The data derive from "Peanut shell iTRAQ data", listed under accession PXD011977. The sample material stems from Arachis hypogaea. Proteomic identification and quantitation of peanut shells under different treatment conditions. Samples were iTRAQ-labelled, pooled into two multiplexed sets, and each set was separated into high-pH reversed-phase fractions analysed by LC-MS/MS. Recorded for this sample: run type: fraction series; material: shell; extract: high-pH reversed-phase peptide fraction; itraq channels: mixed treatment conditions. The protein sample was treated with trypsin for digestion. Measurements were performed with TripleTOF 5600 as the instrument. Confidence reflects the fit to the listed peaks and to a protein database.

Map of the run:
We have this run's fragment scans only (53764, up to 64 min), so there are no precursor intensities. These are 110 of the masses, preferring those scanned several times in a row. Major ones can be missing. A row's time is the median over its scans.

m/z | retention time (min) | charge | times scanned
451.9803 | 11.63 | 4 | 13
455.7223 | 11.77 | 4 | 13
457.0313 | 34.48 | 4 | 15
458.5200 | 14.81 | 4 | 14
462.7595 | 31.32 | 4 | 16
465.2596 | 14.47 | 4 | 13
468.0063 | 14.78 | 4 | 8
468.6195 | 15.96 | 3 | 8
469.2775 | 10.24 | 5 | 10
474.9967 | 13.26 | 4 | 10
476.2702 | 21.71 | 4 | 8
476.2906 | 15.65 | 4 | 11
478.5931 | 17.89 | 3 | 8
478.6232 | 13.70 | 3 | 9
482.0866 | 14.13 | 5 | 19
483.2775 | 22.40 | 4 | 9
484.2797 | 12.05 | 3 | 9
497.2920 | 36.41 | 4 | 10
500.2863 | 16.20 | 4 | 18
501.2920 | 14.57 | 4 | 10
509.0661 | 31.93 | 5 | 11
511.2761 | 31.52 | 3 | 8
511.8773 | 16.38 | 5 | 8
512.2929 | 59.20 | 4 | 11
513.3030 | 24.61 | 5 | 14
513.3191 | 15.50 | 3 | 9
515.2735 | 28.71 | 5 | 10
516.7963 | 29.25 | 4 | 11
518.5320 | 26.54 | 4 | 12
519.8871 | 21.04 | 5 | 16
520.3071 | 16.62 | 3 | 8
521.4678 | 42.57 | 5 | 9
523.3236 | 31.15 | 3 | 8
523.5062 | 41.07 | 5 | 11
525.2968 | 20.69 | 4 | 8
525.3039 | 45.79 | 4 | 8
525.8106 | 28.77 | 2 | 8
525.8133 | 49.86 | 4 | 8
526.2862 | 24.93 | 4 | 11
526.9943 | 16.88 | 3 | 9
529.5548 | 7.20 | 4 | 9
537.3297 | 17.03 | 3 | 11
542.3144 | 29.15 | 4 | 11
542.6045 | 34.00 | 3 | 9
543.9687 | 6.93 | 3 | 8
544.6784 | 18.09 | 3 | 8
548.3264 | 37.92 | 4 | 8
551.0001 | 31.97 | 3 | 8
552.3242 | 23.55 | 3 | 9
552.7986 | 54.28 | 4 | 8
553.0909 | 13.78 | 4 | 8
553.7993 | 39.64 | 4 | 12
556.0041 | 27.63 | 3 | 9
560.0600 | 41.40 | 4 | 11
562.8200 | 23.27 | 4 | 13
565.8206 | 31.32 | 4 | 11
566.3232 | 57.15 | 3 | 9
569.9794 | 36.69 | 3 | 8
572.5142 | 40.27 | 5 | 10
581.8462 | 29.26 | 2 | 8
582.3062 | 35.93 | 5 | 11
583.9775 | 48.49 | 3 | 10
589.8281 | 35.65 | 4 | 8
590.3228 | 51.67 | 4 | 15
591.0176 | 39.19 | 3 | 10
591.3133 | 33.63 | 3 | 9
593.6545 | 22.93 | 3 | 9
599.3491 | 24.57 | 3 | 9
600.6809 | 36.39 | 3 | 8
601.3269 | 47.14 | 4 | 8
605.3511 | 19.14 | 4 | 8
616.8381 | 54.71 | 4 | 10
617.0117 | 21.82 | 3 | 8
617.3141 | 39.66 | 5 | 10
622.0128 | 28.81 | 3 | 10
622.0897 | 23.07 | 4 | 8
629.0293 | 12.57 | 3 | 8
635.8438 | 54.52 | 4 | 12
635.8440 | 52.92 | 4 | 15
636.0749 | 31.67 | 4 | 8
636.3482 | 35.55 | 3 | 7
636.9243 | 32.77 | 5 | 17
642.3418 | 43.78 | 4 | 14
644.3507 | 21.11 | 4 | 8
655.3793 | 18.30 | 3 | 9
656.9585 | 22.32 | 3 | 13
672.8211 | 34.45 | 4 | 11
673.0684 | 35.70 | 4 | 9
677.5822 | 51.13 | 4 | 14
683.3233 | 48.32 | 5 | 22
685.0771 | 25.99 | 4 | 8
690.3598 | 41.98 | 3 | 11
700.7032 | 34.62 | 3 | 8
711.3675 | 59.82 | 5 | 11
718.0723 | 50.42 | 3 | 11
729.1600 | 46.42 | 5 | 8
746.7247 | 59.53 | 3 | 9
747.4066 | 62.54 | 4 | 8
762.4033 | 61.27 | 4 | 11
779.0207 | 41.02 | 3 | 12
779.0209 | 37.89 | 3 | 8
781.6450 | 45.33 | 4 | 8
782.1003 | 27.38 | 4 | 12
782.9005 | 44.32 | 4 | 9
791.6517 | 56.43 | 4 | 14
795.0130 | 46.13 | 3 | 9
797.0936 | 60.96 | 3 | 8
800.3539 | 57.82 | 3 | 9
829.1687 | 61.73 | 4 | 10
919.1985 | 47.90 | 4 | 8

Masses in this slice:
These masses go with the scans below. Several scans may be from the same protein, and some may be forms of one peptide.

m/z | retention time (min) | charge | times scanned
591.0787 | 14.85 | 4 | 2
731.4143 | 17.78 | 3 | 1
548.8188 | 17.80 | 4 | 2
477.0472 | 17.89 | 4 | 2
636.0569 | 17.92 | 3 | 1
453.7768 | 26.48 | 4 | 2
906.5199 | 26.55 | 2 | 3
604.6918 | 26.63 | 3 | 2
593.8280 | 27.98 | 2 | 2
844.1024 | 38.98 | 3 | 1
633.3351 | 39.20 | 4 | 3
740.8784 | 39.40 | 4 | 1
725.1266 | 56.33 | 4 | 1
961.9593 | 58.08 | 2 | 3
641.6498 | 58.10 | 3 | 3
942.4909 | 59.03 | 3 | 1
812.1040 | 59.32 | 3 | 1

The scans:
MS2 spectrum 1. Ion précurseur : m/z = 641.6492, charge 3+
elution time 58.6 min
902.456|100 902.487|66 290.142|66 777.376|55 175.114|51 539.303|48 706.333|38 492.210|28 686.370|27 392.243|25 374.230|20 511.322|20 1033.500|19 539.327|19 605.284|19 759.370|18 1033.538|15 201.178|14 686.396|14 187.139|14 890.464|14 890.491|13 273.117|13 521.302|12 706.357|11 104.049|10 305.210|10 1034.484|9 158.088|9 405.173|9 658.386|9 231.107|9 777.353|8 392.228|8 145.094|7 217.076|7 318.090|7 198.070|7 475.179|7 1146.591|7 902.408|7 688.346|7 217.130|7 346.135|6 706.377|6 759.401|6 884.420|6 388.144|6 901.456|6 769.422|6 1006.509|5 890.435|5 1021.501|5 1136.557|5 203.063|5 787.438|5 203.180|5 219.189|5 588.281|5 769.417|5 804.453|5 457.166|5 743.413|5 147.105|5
Rank 1: (itraq8)-SFFTDMLATLSN(deam)DR, probability 0.99
Fragment ions: 290.142 (y(2) +DR), 405.173 (y(3) +N(deam)), 492.210 (y(4) +S), 605.284 (y(5) +L), 706.333 (y(6) +T), 777.376 (y(7) +A), 890.464 (y(8) +L), 1021.501 (y(9) +M), 392.243 (b(1) +(itraq8)-S), 539.303 (b(2) +F), 686.370 (b(3) +F), 787.438 (b(4) +T), 902.456 (b(5) +D), 1033.500 (b(6) +M), 1146.591 (b(7) +L), 273.117 (y(2)-NH3), 388.144 (y(3)-NH3), 475.179 (y(4)-NH3), 759.370 (y(7)-H2O), 521.302 (b(2)-H2O), 769.417 (b(4)-H2O), 511.322 (a(2)), 658.386 (a(3))

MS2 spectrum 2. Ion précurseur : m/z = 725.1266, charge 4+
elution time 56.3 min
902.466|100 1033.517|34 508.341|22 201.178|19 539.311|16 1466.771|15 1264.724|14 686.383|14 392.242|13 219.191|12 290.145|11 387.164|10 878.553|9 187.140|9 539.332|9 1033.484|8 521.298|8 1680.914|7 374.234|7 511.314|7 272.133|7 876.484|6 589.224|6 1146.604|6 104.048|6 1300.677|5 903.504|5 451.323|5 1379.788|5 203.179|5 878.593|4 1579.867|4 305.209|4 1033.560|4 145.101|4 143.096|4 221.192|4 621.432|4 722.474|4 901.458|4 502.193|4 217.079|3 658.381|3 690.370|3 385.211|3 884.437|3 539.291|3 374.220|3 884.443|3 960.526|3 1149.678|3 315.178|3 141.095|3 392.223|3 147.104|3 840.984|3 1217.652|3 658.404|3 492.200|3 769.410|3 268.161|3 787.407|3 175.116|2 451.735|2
Relative to scan 1, the neutral mass is about 974.55 Da heavier. Shared peaks include that scan's b(1), b(2), b(3), b(5) and b(6). Moved by the same mass: scan 1's y(4) to 1466.771 (y(11) here), y(5) to 1579.867 (y(12) here), y(6) to 1680.914 (y(13) here).
Rank 1: (itraq8)-SFFTDMLATLSN(deam)DRN(deam)GVTLGK(itraq8), probability 0.98
Fragment ions: 451.323 (y(1) +K(itraq8)), 508.341 (y(2) +G), 621.432 (y(3) +L), 722.474 (y(4) +T), 878.553 (y(6) +GV), 1149.678 (y(8) +RN(deam)), 1264.724 (y(9) +D), 690.370 (y(10)²⁺ +N(deam)), 1466.771 (y(11) +S), 1579.867 (y(12) +L), 1680.914 (y(13) +T), 876.484 (y(14)²⁺ +A), 392.242 (b(1) +(itraq8)-S), 539.311 (b(2) +F), 686.383 (b(3) +F), 902.466 (b(5) +TD), 1033.484 (b(6) +M), 521.298 (b(2)-H2O), 769.410 (b(4)-H2O), 884.443 (b(5)-H2O), 1300.677 (b(9)-H2O), 511.314 (a(2)), 658.381 (a(3)), 387.164 (int. N(deam)DR), 502.193 (int. N(deam)DRN(deam))

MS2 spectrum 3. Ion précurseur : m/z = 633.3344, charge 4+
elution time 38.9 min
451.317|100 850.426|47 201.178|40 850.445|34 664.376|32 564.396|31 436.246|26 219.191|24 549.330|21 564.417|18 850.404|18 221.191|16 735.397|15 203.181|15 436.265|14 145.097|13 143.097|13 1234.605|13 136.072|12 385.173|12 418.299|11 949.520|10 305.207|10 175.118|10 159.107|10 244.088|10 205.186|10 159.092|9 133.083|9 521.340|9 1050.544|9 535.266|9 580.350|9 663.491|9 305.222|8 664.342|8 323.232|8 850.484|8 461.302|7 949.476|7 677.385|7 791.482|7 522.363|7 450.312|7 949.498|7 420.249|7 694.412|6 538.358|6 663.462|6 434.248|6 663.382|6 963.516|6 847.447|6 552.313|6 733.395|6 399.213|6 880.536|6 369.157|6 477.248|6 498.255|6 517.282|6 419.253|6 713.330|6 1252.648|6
Rank 1: (itraq8)-MLDADVTDSVIGEGC(cam)VIK(itraq8), probability 0.99
Fragment ions: 451.317 (y(1) +K(itraq8)), 564.396 (y(2) +I), 663.462 (y(3) +V), 880.536 (y(5) +GC(cam)), 436.246 (b(1) +(itraq8)-M), 549.330 (b(2) +L), 664.376 (b(3) +D), 735.397 (b(4) +A), 850.426 (b(5) +D), 949.498 (b(6) +V), 1050.544 (b(7) +T), 1234.605 (b(9)-H2O), 521.340 (a(2))

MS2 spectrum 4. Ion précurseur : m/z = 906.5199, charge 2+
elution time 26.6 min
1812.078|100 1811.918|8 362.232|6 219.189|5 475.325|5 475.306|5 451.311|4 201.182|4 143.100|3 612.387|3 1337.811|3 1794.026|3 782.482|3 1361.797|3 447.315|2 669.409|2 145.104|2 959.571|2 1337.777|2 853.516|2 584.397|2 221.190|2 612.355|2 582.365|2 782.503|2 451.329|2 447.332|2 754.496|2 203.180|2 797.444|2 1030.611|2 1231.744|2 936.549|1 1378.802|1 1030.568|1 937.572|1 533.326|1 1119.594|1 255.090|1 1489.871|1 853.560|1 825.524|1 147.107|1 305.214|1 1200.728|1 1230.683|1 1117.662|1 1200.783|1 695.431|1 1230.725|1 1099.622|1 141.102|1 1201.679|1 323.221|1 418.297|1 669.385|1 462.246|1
Rank 1: (itraq8)-GIHGLATYIMK(itraq8), probability 0.99
Fragment ions: 451.311 (y(1) +K(itraq8)), 582.365 (y(2) +M), 695.431 (y(3) +I), 959.571 (y(5) +TY), 1030.611 (y(6) +A), 1200.728 (y(8) +GL), 1337.777 (y(9) +H), 669.385 (y(9)²⁺), 362.232 (b(1) +(itraq8)-G), 475.325 (b(2) +I), 612.387 (b(3) +H), 669.409 (b(4) +G), 782.482 (b(5) +L), 853.516 (b(6) +A), 1117.662 (b(8) +TY), 1230.725 (b(9) +I), 936.549 (b(7)-H2O), 1099.622 (b(8)-H2O), 447.315 (a(2)), 584.397 (a(3)), 754.496 (a(5)), 1812.078 (precursor), 305.214 (intact tag)

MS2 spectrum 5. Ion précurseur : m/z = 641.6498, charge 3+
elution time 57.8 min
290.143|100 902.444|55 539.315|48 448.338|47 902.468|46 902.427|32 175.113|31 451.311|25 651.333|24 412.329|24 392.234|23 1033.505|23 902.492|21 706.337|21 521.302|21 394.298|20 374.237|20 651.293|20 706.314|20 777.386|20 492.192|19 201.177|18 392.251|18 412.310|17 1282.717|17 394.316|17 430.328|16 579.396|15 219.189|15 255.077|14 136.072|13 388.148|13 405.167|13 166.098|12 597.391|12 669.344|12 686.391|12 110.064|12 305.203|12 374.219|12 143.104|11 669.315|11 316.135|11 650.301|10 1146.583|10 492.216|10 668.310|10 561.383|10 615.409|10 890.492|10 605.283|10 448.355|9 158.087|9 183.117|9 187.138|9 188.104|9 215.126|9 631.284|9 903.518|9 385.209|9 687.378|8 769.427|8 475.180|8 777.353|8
Same precursor as scan 1. Shared peaks include scan 1's b(5), b(6), b(7), y(2), y(3), y(5), y(6) and y(7).
Rank 1: (itraq8)-SFFTDMLATLSN(deam)DR, probability 0.98
Fragment ions: 290.143 (y(2) +DR), 405.167 (y(3) +N(deam)), 605.283 (y(5) +LS), 706.337 (y(6) +T), 777.386 (y(7) +A), 392.251 (b(1) +(itraq8)-S), 539.315 (b(2) +F), 686.391 (b(3) +F), 902.468 (b(5) +TD), 1033.505 (b(6) +M), 1146.583 (b(7) +L), 388.148 (y(3)-NH3), 475.180 (y(4)-NH3), 521.302 (b(2)-H2O), 769.427 (b(4)-H2O)

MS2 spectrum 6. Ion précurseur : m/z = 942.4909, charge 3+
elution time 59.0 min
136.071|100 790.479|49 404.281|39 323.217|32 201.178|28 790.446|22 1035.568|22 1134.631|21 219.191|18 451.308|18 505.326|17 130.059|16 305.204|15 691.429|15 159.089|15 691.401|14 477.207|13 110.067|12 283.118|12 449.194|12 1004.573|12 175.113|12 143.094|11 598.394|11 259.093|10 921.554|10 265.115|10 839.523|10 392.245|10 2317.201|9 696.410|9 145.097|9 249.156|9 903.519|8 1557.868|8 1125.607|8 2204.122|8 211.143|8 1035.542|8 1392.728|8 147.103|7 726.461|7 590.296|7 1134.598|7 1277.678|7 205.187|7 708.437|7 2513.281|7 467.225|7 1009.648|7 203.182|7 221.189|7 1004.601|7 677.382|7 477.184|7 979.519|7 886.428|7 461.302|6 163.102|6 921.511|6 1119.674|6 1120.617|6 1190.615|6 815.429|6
Rank 1: (itraq8)-SIWVMNVVSIDSADTLPIIYER, probability 0.99
Fragment ions: 467.225 (y(3) +YER), 790.446 (y(6) +PII), 903.519 (y(7) +L), 1004.573 (y(8) +T), 1277.678 (y(11) +SAD), 1392.728 (y(12) +D), 392.245 (b(1) +(itraq8)-S), 505.326 (b(2) +I), 691.401 (b(3) +W), 790.479 (b(4) +V), 921.511 (b(5) +M), 1035.568 (b(6) +N), 1134.631 (b(7) +V)

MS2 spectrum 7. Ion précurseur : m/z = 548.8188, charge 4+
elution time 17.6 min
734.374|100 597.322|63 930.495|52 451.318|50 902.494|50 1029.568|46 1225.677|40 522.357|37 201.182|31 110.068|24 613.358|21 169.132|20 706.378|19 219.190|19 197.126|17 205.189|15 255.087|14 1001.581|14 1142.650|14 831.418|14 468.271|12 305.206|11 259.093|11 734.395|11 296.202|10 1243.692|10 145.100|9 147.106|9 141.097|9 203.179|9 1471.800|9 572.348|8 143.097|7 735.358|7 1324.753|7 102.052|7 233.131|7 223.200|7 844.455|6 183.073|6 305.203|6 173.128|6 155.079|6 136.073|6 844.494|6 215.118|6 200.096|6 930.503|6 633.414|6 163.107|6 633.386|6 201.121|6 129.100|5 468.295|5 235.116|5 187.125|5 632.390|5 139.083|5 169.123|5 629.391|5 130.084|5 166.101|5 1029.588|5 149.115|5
Rank 1: (itraq8)-YEHPVVLTVEAQAK(itraq8), probability 0.99
Fragment ions: 451.318 (y(1) +K(itraq8)), 522.357 (y(2) +A), 468.271 (b(1) +(itraq8)-Y), 597.322 (b(2) +E), 734.374 (b(3) +H), 831.418 (b(4) +P), 930.495 (b(5) +V), 1029.568 (b(6) +V), 1142.650 (b(7) +L), 1243.692 (b(8) +T), 1471.800 (b(10) +VE), 633.386 (y(3)-NH3), 1225.677 (b(8)-H2O), 1324.753 (b(9)-H2O), 706.378 (a(3)), 902.494 (a(5)), 169.132 (int. PV-CO), 173.128 (int. TV-CO), 197.126 (int. PV), 201.121 (int. TV), 235.116 (int. HP), 110.068 (immonium H), 136.073 (immonium Y)

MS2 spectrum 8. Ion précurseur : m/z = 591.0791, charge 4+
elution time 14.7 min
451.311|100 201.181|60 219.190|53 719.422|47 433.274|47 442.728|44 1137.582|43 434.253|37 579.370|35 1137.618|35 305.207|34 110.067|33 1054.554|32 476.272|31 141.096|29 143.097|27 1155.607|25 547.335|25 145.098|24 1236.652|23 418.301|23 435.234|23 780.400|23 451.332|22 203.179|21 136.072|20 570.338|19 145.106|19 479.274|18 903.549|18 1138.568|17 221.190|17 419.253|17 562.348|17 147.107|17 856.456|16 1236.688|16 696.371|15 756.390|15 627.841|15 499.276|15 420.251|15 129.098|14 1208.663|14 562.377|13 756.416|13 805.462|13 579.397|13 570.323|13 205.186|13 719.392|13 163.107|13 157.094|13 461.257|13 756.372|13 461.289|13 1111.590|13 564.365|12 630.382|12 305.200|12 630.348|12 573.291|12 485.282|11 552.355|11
Rank 1: (itraq8)-QHGEQLGTVVSDNLQK(itraq8), probability 0.99
Fragment ions: 451.311 (y(1) +K(itraq8)), 579.370 (y(2) +Q), 433.274 (b(1) +(itraq8)-Q), 570.323 (b(2) +H), 756.390 (b(4) +GE), 442.728 (b(5)²⁺ +Q), 499.276 (b(6)²⁺ +L), 1054.554 (b(7) +G), 1155.607 (b(8) +T), 627.841 (b(9)²⁺ +V), 562.348 (y(2)-NH3), 1137.582 (b(8)-H2O), 1138.568 (b(8)-NH3), 1236.652 (b(9)-H2O)

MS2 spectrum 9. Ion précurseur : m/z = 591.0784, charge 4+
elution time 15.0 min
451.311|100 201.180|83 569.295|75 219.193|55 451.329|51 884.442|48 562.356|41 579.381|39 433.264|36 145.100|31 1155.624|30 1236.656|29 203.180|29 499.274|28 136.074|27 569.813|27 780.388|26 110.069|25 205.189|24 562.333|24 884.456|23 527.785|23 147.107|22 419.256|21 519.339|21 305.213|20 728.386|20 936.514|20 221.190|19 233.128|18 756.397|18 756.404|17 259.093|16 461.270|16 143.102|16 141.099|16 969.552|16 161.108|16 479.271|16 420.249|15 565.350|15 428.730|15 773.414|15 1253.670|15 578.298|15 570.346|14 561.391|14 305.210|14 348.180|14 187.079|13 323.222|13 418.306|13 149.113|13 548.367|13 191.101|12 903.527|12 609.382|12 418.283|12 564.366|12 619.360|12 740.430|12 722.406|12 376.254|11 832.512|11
The same precursor as scan 8 and at about the same time. Shared peaks include that scan's b(1), b(4), b(6)²⁺, b(8), y(1) and y(2).
Rank 1: (itraq8)-QHGEQLGTVVSDNLQK(itraq8), probability 0.99
Fragment ions: 451.311 (y(1) +K(itraq8)), 579.381 (y(2) +Q), 461.270 (y(5)²⁺ +DNL), 433.264 (b(1) +(itraq8)-Q), 756.397 (b(4) +HGE), 884.456 (b(5) +Q), 499.274 (b(6)²⁺ +L), 527.785 (b(7)²⁺ +G), 1155.624 (b(8) +T), 578.298 (b(8)²⁺), 562.356 (y(2)-NH3), 903.527 (y(5)-H2O), 569.295 (b(8)-H2O²⁺), 1236.656 (b(9)-H2O), 110.069 (immonium H), 305.213 (intact tag)

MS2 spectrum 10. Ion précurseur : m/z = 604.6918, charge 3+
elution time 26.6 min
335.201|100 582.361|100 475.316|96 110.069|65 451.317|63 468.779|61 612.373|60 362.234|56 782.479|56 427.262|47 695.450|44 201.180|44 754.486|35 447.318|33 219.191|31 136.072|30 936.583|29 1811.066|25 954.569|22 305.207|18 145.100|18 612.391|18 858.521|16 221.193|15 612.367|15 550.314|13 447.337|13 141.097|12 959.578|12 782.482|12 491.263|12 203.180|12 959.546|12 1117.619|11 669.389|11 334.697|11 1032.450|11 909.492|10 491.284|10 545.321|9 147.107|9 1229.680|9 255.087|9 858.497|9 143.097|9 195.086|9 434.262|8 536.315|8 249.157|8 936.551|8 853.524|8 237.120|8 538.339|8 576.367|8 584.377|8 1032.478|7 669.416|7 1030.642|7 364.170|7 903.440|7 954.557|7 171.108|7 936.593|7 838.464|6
Same neutral mass as scan 4, at another charge and at about the same time. The peaks in common include scan 4's b(1), b(2), b(3), b(5), b(6), y(1) and y(2).
Rank 1: (itraq8)-GIHGLATYIMK(itraq8), probability 0.99
Fragment ions: 451.317 (y(1) +K(itraq8)), 582.361 (y(2) +M), 695.450 (y(3) +I), 858.497 (y(4) +Y), 959.546 (y(5) +T), 362.234 (b(1) +(itraq8)-G), 475.316 (b(2) +I), 612.373 (b(3) +H), 669.389 (b(4) +G), 335.201 (b(4)²⁺), 782.482 (b(5) +L), 853.524 (b(6) +A), 427.262 (b(6)²⁺), 954.569 (b(7) +T), 1117.619 (b(8) +Y), 936.551 (b(7)-H2O), 468.779 (b(7)-H2O²⁺), 550.314 (b(8)-H2O²⁺), 447.318 (a(2)), 584.377 (a(3)), 754.486 (a(5)), 195.086 (int. HG), 110.069 (immonium H)

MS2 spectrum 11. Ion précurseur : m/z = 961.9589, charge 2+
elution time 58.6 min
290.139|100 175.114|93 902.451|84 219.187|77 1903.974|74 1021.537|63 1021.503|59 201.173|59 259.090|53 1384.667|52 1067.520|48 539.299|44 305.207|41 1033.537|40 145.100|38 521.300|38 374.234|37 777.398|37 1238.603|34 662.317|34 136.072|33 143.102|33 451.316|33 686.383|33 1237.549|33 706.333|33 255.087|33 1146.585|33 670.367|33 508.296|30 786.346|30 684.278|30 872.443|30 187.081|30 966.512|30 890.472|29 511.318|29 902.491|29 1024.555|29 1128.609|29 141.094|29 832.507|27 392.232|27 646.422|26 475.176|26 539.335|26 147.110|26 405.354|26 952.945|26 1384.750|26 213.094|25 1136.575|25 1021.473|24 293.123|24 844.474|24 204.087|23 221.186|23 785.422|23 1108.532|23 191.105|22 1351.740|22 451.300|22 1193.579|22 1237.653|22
Rank 1: (itraq8)-SFFTDMLATLSN(deam)DR, probability 0.25
Fragment ions: 706.333 (y(6)), 890.472 (y(8) +LA), 1021.503 (y(9) +M), 1237.549 (y(11) +TD), 1384.667 (y(12) +F), 686.383 (b(3) +(itraq8)-SFF), 902.451 (b(5) +TD), 1146.585 (b(7) +ML), 475.176 (y(4)-NH3), 872.443 (y(8)-H2O), 521.300 (b(2)-H2O), 511.318 (a(2))

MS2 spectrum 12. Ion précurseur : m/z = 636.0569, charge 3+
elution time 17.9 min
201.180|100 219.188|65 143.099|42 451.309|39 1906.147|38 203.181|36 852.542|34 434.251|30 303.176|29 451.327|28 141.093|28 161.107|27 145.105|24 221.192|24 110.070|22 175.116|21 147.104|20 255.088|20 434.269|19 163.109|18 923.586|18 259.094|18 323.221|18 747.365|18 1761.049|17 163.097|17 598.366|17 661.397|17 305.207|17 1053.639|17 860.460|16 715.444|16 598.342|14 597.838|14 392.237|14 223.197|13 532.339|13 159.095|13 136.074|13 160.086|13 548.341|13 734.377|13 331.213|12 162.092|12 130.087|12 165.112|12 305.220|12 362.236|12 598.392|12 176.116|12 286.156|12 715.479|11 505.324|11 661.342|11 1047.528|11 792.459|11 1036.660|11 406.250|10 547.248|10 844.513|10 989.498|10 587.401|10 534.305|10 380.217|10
Rank 1: none found

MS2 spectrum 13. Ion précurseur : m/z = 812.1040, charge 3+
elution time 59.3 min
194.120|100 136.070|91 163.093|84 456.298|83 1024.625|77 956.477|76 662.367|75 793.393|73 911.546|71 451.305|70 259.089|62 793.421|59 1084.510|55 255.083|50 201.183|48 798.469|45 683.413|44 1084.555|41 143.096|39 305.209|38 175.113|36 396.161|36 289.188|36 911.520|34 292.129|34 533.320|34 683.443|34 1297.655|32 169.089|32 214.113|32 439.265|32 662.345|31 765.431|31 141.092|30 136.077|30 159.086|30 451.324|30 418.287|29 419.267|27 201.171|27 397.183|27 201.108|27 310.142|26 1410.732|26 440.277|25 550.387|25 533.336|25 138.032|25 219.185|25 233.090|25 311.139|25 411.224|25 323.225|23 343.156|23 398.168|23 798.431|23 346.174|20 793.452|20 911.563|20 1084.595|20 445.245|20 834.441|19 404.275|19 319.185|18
Rank 1: (itraq8)-IDEMYQVNLILDNLPAIR, probability 0.99
Fragment ions: 456.298 (y(4)), 683.413 (y(6) +NL), 798.431 (y(7) +D), 911.520 (y(8) +L), 1024.625 (y(9) +I), 533.320 (b(2) +(itraq8)-ID), 662.367 (b(3) +E), 793.393 (b(4) +M), 956.477 (b(5) +Y), 1084.510 (b(6) +Q), 1297.655 (b(8) +VN), 1410.732 (b(9) +L), 439.265 (y(4)-NH3), 136.077 (immonium Y)

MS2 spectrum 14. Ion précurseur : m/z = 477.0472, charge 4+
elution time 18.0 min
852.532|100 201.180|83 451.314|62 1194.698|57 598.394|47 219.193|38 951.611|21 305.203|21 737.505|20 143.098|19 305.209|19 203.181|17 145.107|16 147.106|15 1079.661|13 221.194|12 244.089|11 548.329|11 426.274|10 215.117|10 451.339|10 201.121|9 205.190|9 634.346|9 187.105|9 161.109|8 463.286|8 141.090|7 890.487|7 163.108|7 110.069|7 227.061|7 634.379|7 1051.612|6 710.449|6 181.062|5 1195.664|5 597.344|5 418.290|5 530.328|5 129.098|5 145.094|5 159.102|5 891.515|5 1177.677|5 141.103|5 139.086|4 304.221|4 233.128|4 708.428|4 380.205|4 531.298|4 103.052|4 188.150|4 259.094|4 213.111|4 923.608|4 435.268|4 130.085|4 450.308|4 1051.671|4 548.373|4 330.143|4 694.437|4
Rank 1: (itraq8)-K(itraq8)DVQDIFK(itraq8), probability 0.99
Fragment ions: 451.314 (y(1) +K(itraq8)), 598.394 (y(2) +F), 737.505 (b(1) +(itraq8)-K(itraq8)), 852.532 (b(2) +D), 951.611 (b(3) +V), 1079.661 (b(4) +Q), 1194.698 (b(5) +D), 694.437 (y(3)-NH3), 1177.677 (b(5)-NH3), 923.608 (a(3)), 1051.671 (a(4)), 305.209 (intact tag)

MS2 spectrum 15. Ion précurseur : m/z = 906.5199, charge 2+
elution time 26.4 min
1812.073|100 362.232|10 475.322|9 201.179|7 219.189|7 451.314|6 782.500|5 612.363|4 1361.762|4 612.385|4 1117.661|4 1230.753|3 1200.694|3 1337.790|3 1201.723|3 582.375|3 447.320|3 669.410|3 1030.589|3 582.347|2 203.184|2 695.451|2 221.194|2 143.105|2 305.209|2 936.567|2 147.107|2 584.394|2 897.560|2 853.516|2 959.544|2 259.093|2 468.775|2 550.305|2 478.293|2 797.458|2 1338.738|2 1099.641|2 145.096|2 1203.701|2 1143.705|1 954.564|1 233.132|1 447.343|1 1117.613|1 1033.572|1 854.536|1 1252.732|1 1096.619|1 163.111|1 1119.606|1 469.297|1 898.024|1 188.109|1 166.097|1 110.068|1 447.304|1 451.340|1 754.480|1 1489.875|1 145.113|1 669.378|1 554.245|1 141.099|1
The same precursor as scan 4 and at about the same time. Recurring here: scan 4's b(1), b(2), b(3), b(4), b(6), y(1), y(6) and y(9)²⁺.
Rank 1: (itraq8)-GIHGLATYIMK(itraq8), probability 0.99
Fragment ions: 451.314 (y(1) +K(itraq8)), 582.347 (y(2) +M), 695.451 (y(3) +I), 959.544 (y(5) +TY), 1030.589 (y(6) +A), 1200.694 (y(8) +GL), 669.378 (y(9)²⁺ +H), 362.232 (b(1) +(itraq8)-G), 475.322 (b(2) +I), 612.385 (b(3) +H), 669.410 (b(4) +G), 853.516 (b(6) +LA), 954.564 (b(7) +T), 1117.613 (b(8) +Y), 1361.762 (b(10) +IM), 936.567 (b(7)-H2O), 468.775 (b(7)-H2O²⁺), 1099.641 (b(8)-H2O), 550.305 (b(8)-H2O²⁺), 447.320 (a(2)), 898.024 (precursor-NH3²⁺), 305.209 (intact tag)

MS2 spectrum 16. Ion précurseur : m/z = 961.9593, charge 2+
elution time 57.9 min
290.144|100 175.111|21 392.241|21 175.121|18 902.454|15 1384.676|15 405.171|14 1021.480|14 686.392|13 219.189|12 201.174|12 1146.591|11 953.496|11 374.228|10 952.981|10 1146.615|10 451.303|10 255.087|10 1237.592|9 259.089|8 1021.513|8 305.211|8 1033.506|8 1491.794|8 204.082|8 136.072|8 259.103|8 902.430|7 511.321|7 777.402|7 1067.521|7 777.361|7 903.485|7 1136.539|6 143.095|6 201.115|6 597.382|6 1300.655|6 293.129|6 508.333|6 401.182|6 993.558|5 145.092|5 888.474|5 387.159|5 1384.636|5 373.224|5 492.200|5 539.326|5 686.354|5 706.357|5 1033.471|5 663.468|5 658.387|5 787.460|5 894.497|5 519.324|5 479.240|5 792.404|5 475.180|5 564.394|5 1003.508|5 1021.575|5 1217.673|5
Same neutral mass as scan 1, at another charge. Recurring here: that scan's b(5), b(6), b(7), y(2), y(3), y(4), y(7) and y(9).
Rank 1: (itraq8)-SFFTDMLATLSN(deam)DR, probability 0.99
Fragment ions: 175.121 (y(1) +R), 290.144 (y(2) +D), 405.171 (y(3) +N(deam)), 492.200 (y(4) +S), 777.361 (y(7) +ATL), 1021.513 (y(9) +ML), 1136.539 (y(10) +D), 1237.592 (y(11) +T), 1384.636 (y(12) +F), 392.241 (b(1) +(itraq8)-S), 686.392 (b(3) +FF), 902.454 (b(5) +TD), 1033.506 (b(6) +M), 1146.591 (b(7) +L), 387.159 (y(3)-H2O), 475.180 (y(4)-NH3), 1003.508 (y(9)-H2O), 1300.655 (b(9)-H2O), 511.321 (a(2)), 658.387 (a(3)), 952.981 (precursor-H2O²⁺), 305.211 (intact tag)

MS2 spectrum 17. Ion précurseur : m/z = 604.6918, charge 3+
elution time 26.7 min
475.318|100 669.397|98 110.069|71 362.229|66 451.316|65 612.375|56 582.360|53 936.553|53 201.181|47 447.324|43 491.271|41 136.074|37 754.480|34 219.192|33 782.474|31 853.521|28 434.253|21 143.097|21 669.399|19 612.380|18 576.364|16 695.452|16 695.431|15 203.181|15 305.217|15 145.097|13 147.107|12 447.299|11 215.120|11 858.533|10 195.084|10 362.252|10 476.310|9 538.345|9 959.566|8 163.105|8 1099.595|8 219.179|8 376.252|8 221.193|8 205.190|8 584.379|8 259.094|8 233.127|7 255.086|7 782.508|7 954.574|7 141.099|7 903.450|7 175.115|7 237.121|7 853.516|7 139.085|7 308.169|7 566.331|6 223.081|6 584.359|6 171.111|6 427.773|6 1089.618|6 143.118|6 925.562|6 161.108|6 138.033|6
The same precursor as scan 10 and at about the same time. Recurring here: scan 10's b(4), b(5), b(6), b(7), y(1), y(2), y(3) and y(5).
Rank 1: (itraq8)-GIHGLATYIMK(itraq8), probability 0.99
Fragment ions: 451.316 (y(1) +K(itraq8)), 582.360 (y(2) +M), 695.452 (y(3) +I), 959.566 (y(5) +TY), 362.229 (b(1) +(itraq8)-G), 475.318 (b(2) +I), 612.375 (b(3) +H), 669.399 (b(4) +G), 782.474 (b(5) +L), 853.521 (b(6) +A), 954.574 (b(7) +T), 936.553 (b(7)-H2O), 447.324 (a(2)), 584.379 (a(3)), 143.118 (int. GL-CO), 171.111 (int. GL), 110.069 (immonium H), 136.074 (immonium Y)

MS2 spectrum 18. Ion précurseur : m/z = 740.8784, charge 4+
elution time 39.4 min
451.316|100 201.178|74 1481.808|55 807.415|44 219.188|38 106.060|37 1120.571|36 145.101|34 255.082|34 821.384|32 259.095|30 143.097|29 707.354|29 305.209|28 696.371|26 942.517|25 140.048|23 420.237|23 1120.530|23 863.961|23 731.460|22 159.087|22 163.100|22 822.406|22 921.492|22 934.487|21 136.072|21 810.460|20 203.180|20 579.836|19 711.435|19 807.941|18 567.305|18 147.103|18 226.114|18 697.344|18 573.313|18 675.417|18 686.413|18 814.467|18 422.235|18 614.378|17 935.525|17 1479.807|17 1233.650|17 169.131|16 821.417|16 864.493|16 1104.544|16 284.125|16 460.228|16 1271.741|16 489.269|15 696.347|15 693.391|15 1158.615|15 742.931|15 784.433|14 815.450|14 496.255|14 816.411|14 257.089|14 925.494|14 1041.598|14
Rank 1: (itraq8)-DSAENLGELLMGDRIENSPYK(itraq8) as its M+1 isotope, probability 0.98
Fragment ions: 451.316 (y(1) +K(itraq8)), 614.378 (y(2) +Y), 711.435 (y(3) +P), 807.415 (y(11)²⁺), 863.961 (y(12)²⁺ +L), 420.237 (b(1) +(itraq8)-D), 707.354 (b(4) +SAE), 821.384 (b(5) +N), 934.487 (b(6) +L), 1120.530 (b(8) +GE), 1233.650 (b(9) +L), 489.269 (b(2)-H2O)

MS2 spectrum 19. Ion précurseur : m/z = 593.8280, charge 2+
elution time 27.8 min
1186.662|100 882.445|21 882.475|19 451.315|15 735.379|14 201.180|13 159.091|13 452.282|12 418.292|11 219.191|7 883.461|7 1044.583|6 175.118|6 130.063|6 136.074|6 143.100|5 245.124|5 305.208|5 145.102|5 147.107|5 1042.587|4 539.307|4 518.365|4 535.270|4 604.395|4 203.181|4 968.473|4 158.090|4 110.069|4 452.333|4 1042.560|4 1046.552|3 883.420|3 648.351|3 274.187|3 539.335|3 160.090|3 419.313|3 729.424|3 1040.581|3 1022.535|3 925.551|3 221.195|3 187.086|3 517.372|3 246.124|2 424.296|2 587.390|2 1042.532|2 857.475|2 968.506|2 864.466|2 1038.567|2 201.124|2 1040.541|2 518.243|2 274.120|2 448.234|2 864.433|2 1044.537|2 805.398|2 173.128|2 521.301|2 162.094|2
Rank 1: (itraq8)-FSISWSR, probability 0.99
Fragment ions: 175.118 (y(1) +R), 448.234 (y(3) +WS), 535.270 (y(4) +S), 648.351 (y(5) +I), 735.379 (y(6) +S), 452.282 (b(1) +(itraq8)-F), 539.307 (b(2) +S), 158.090 (y(1)-NH3), 245.124 (y(2)-NH3), 518.243 (y(4)-NH3), 521.301 (b(2)-H2O), 159.091 (immonium W)

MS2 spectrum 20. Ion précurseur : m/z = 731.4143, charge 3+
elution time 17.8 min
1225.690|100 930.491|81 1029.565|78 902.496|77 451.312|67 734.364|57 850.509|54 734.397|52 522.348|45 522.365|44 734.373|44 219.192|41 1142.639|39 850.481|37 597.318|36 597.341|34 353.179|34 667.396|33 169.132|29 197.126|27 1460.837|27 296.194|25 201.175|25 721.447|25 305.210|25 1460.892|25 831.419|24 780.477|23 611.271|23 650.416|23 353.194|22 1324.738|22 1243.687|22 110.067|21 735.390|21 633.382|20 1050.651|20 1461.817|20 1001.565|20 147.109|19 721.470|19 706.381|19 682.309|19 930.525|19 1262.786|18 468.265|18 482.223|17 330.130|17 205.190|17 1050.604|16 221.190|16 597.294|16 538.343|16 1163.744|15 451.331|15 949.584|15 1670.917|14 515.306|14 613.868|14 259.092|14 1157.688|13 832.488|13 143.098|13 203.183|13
The same neutral mass as scan 7, at another charge and at about the same time. Shared peaks include that scan's b(3), b(4), b(5), b(6), b(7), b(8), y(1) and y(2).
Rank 1: (itraq8)-YEHPVVLTVEAQAK(itraq8), probability 0.99
Fragment ions: 451.312 (y(1) +K(itraq8)), 522.348 (y(2) +A), 650.416 (y(3) +Q), 721.447 (y(4) +A), 850.481 (y(5) +E), 1050.604 (y(7) +TV), 1262.786 (y(9) +VL), 468.265 (b(1) +(itraq8)-Y), 597.318 (b(2) +E), 734.373 (b(3) +H), 831.419 (b(4) +P), 930.491 (b(5) +V), 1029.565 (b(6) +V), 1142.639 (b(7) +L), 1243.687 (b(8) +T), 1670.917 (b(12)), 633.382 (y(3)-NH3), 832.488 (y(5)-H2O), 1225.690 (b(8)-H2O), 1324.738 (b(9)-H2O), 706.381 (a(3)), 902.496 (a(5)), 1001.565 (a(6)), 169.132 (int. PV-CO), 197.126 (int. PV), 296.194 (int. PVV), 305.210 (intact tag)

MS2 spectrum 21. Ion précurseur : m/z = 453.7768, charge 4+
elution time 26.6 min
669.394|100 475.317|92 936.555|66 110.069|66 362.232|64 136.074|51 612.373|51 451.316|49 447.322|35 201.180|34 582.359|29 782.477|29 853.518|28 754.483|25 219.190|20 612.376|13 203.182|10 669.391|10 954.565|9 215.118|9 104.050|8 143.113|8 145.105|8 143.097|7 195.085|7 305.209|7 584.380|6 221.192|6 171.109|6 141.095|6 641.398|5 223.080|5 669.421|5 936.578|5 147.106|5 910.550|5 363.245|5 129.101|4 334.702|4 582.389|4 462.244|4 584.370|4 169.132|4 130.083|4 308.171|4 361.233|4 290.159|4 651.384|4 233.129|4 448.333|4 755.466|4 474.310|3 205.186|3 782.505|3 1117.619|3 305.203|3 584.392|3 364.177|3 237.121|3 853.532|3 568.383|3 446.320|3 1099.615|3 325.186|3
Same neutral mass as scan 10, at another charge and at about the same time. Shared peaks include scan 10's b(3), b(4), b(5), b(6), b(7), b(8), y(1) and y(2).
Rank 1: (itraq8)-GIHGLATYIMK(itraq8), probability 0.99
Fragment ions: 451.316 (y(1) +K(itraq8)), 582.359 (y(2) +M), 669.391 (y(9)²⁺), 362.232 (b(1) +(itraq8)-G), 475.317 (b(2) +I), 612.376 (b(3) +H), 669.394 (b(4) +G), 782.477 (b(5) +L), 853.518 (b(6) +A), 954.565 (b(7) +T), 1117.619 (b(8) +Y), 651.384 (b(4)-H2O), 936.555 (b(7)-H2O), 1099.615 (b(8)-H2O), 447.322 (a(2)), 584.380 (a(3)), 641.398 (a(4)), 754.483 (a(5)), 195.085 (int. HG), 308.171 (int. IHG), 104.050 (immonium M), 110.069 (immonium H), 136.074 (immonium Y), 305.209 (intact tag)

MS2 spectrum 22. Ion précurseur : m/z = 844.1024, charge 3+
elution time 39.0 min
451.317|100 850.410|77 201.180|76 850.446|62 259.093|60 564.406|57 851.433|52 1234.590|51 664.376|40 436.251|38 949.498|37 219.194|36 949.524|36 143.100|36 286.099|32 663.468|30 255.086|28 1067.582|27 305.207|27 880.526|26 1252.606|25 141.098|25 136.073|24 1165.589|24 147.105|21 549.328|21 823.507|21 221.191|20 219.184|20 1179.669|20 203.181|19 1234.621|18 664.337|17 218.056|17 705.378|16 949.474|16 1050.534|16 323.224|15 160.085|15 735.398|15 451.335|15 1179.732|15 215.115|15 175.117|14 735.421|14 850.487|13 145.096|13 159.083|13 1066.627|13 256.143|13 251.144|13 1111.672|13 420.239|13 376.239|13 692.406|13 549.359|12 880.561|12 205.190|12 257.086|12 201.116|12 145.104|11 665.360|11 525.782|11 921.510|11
Same neutral mass as scan 3, in a different charge state and at about the same time. Shared peaks include that scan's b(3), b(4), b(6), b(7), y(1), y(2), y(3) and y(5).
Rank 1: (itraq8)-MLDADVTDSVIGEGC(cam)VIK(itraq8), probability 0.99
Fragment ions: 451.317 (y(1) +K(itraq8)), 564.406 (y(2) +I), 663.468 (y(3) +V), 823.507 (y(4) +C(cam)), 880.526 (y(5) +G), 1179.669 (y(8) +IGE), 436.251 (b(1) +(itraq8)-M), 549.328 (b(2) +L), 664.376 (b(3) +D), 735.398 (b(4) +A), 949.498 (b(6) +DV), 1050.534 (b(7) +T), 1165.589 (b(8) +D), 1252.606 (b(9) +S), 1234.590 (b(9)-H2O)

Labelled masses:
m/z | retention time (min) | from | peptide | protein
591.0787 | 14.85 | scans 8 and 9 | (itraq8)-QHGEQLGTVVSDNLQK(itraq8) | YbaK/aminoacyl-tRNA synthetase-associated domain-containing protein (A0A445BT29)
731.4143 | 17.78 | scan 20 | (itraq8)-YEHPVVLTVEAQAK(itraq8) | YbaK/aminoacyl-tRNA synthetase-associated domain-containing protein (A0A445BT29)
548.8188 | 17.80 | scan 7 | (itraq8)-YEHPVVLTVEAQAK(itraq8) | YbaK/aminoacyl-tRNA synthetase-associated domain-containing protein (A0A445BT29)
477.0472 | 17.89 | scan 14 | (itraq8)-K(itraq8)DVQDIFK(itraq8) | a variant or close relative of RNA helicase (A0A445EIW8)
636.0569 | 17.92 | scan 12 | not assigned | -
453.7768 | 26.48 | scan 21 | (itraq8)-GIHGLATYIMK(itraq8) | Beta-glucosidase (A0A444Y206)
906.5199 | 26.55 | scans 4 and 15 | (itraq8)-GIHGLATYIMK(itraq8) | Beta-glucosidase (A0A444Y206)
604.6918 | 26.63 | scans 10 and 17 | (itraq8)-GIHGLATYIMK(itraq8) | Beta-glucosidase (A0A444Y206)
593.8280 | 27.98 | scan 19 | (itraq8)-FSISWSR | Beta-glucosidase (A0A444Y206)
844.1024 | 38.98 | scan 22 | (itraq8)-MLDADVTDSVIGEGC(cam)VIK(itraq8) | Glucose-1-phosphate adenylyltransferase (A0A444YFQ5)
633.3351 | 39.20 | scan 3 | (itraq8)-MLDADVTDSVIGEGC(cam)VIK(itraq8) | Glucose-1-phosphate adenylyltransferase (A0A444YFQ5)
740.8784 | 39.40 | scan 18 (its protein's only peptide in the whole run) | (itraq8)-DSAENLGELLMGDRIENSPYK(itraq8) as its M+1 isotope | Major facilitator superfamily (MFS) profile domain-containing protein (A0A445AVP1) (rests on one peptide)
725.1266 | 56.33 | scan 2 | (itraq8)-SFFTDMLATLSN(deam)DRN(deam)GVTLGK(itraq8) | Beta-glucosidase (A0A444Y206)
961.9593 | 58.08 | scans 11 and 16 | (itraq8)-SFFTDMLATLSN(deam)DR | Beta-glucosidase (A0A444Y206)
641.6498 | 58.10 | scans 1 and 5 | (itraq8)-SFFTDMLATLSN(deam)DR | Beta-glucosidase (A0A444Y206)
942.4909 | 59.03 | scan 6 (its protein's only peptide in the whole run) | (itraq8)-SIWVMNVVSIDSADTLPIIYER | Methyltransferase (A0A445B4Z9) (rests on one peptide)
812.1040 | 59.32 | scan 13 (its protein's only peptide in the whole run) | (itraq8)-IDEMYQVNLILDNLPAIR | Major facilitator superfamily (MFS) profile domain-containing protein (A0A445AVP1) (rests on one peptide)

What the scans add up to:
- Scans 1, 2, 4, 5, 10, 15, 16, 17, 19 and 21: 4 peptides of Beta-glucosidase (Ahy_B08g091286, A0A444Y206). These scans cover residues 128-134, 374-394 and 407-417 of its 521 residues. Scan 11 may belong here too.
- Scans 7, 8, 9 and 20: 2 peptides of YbaK/aminoacyl-tRNA synthetase-associated domain-containing protein (Ahy_A08g038282, A0A445BT29). These scans cover residues 22-35 and 274-289 of its 322 residues.
- Scans 13 and 18: 2 peptides of Major facilitator superfamily (MFS) profile domain-containing protein (Ahy_B01g055239, A0A445AVP1). These scans cover residues 72-92 and 122-139 of its 1295 residues.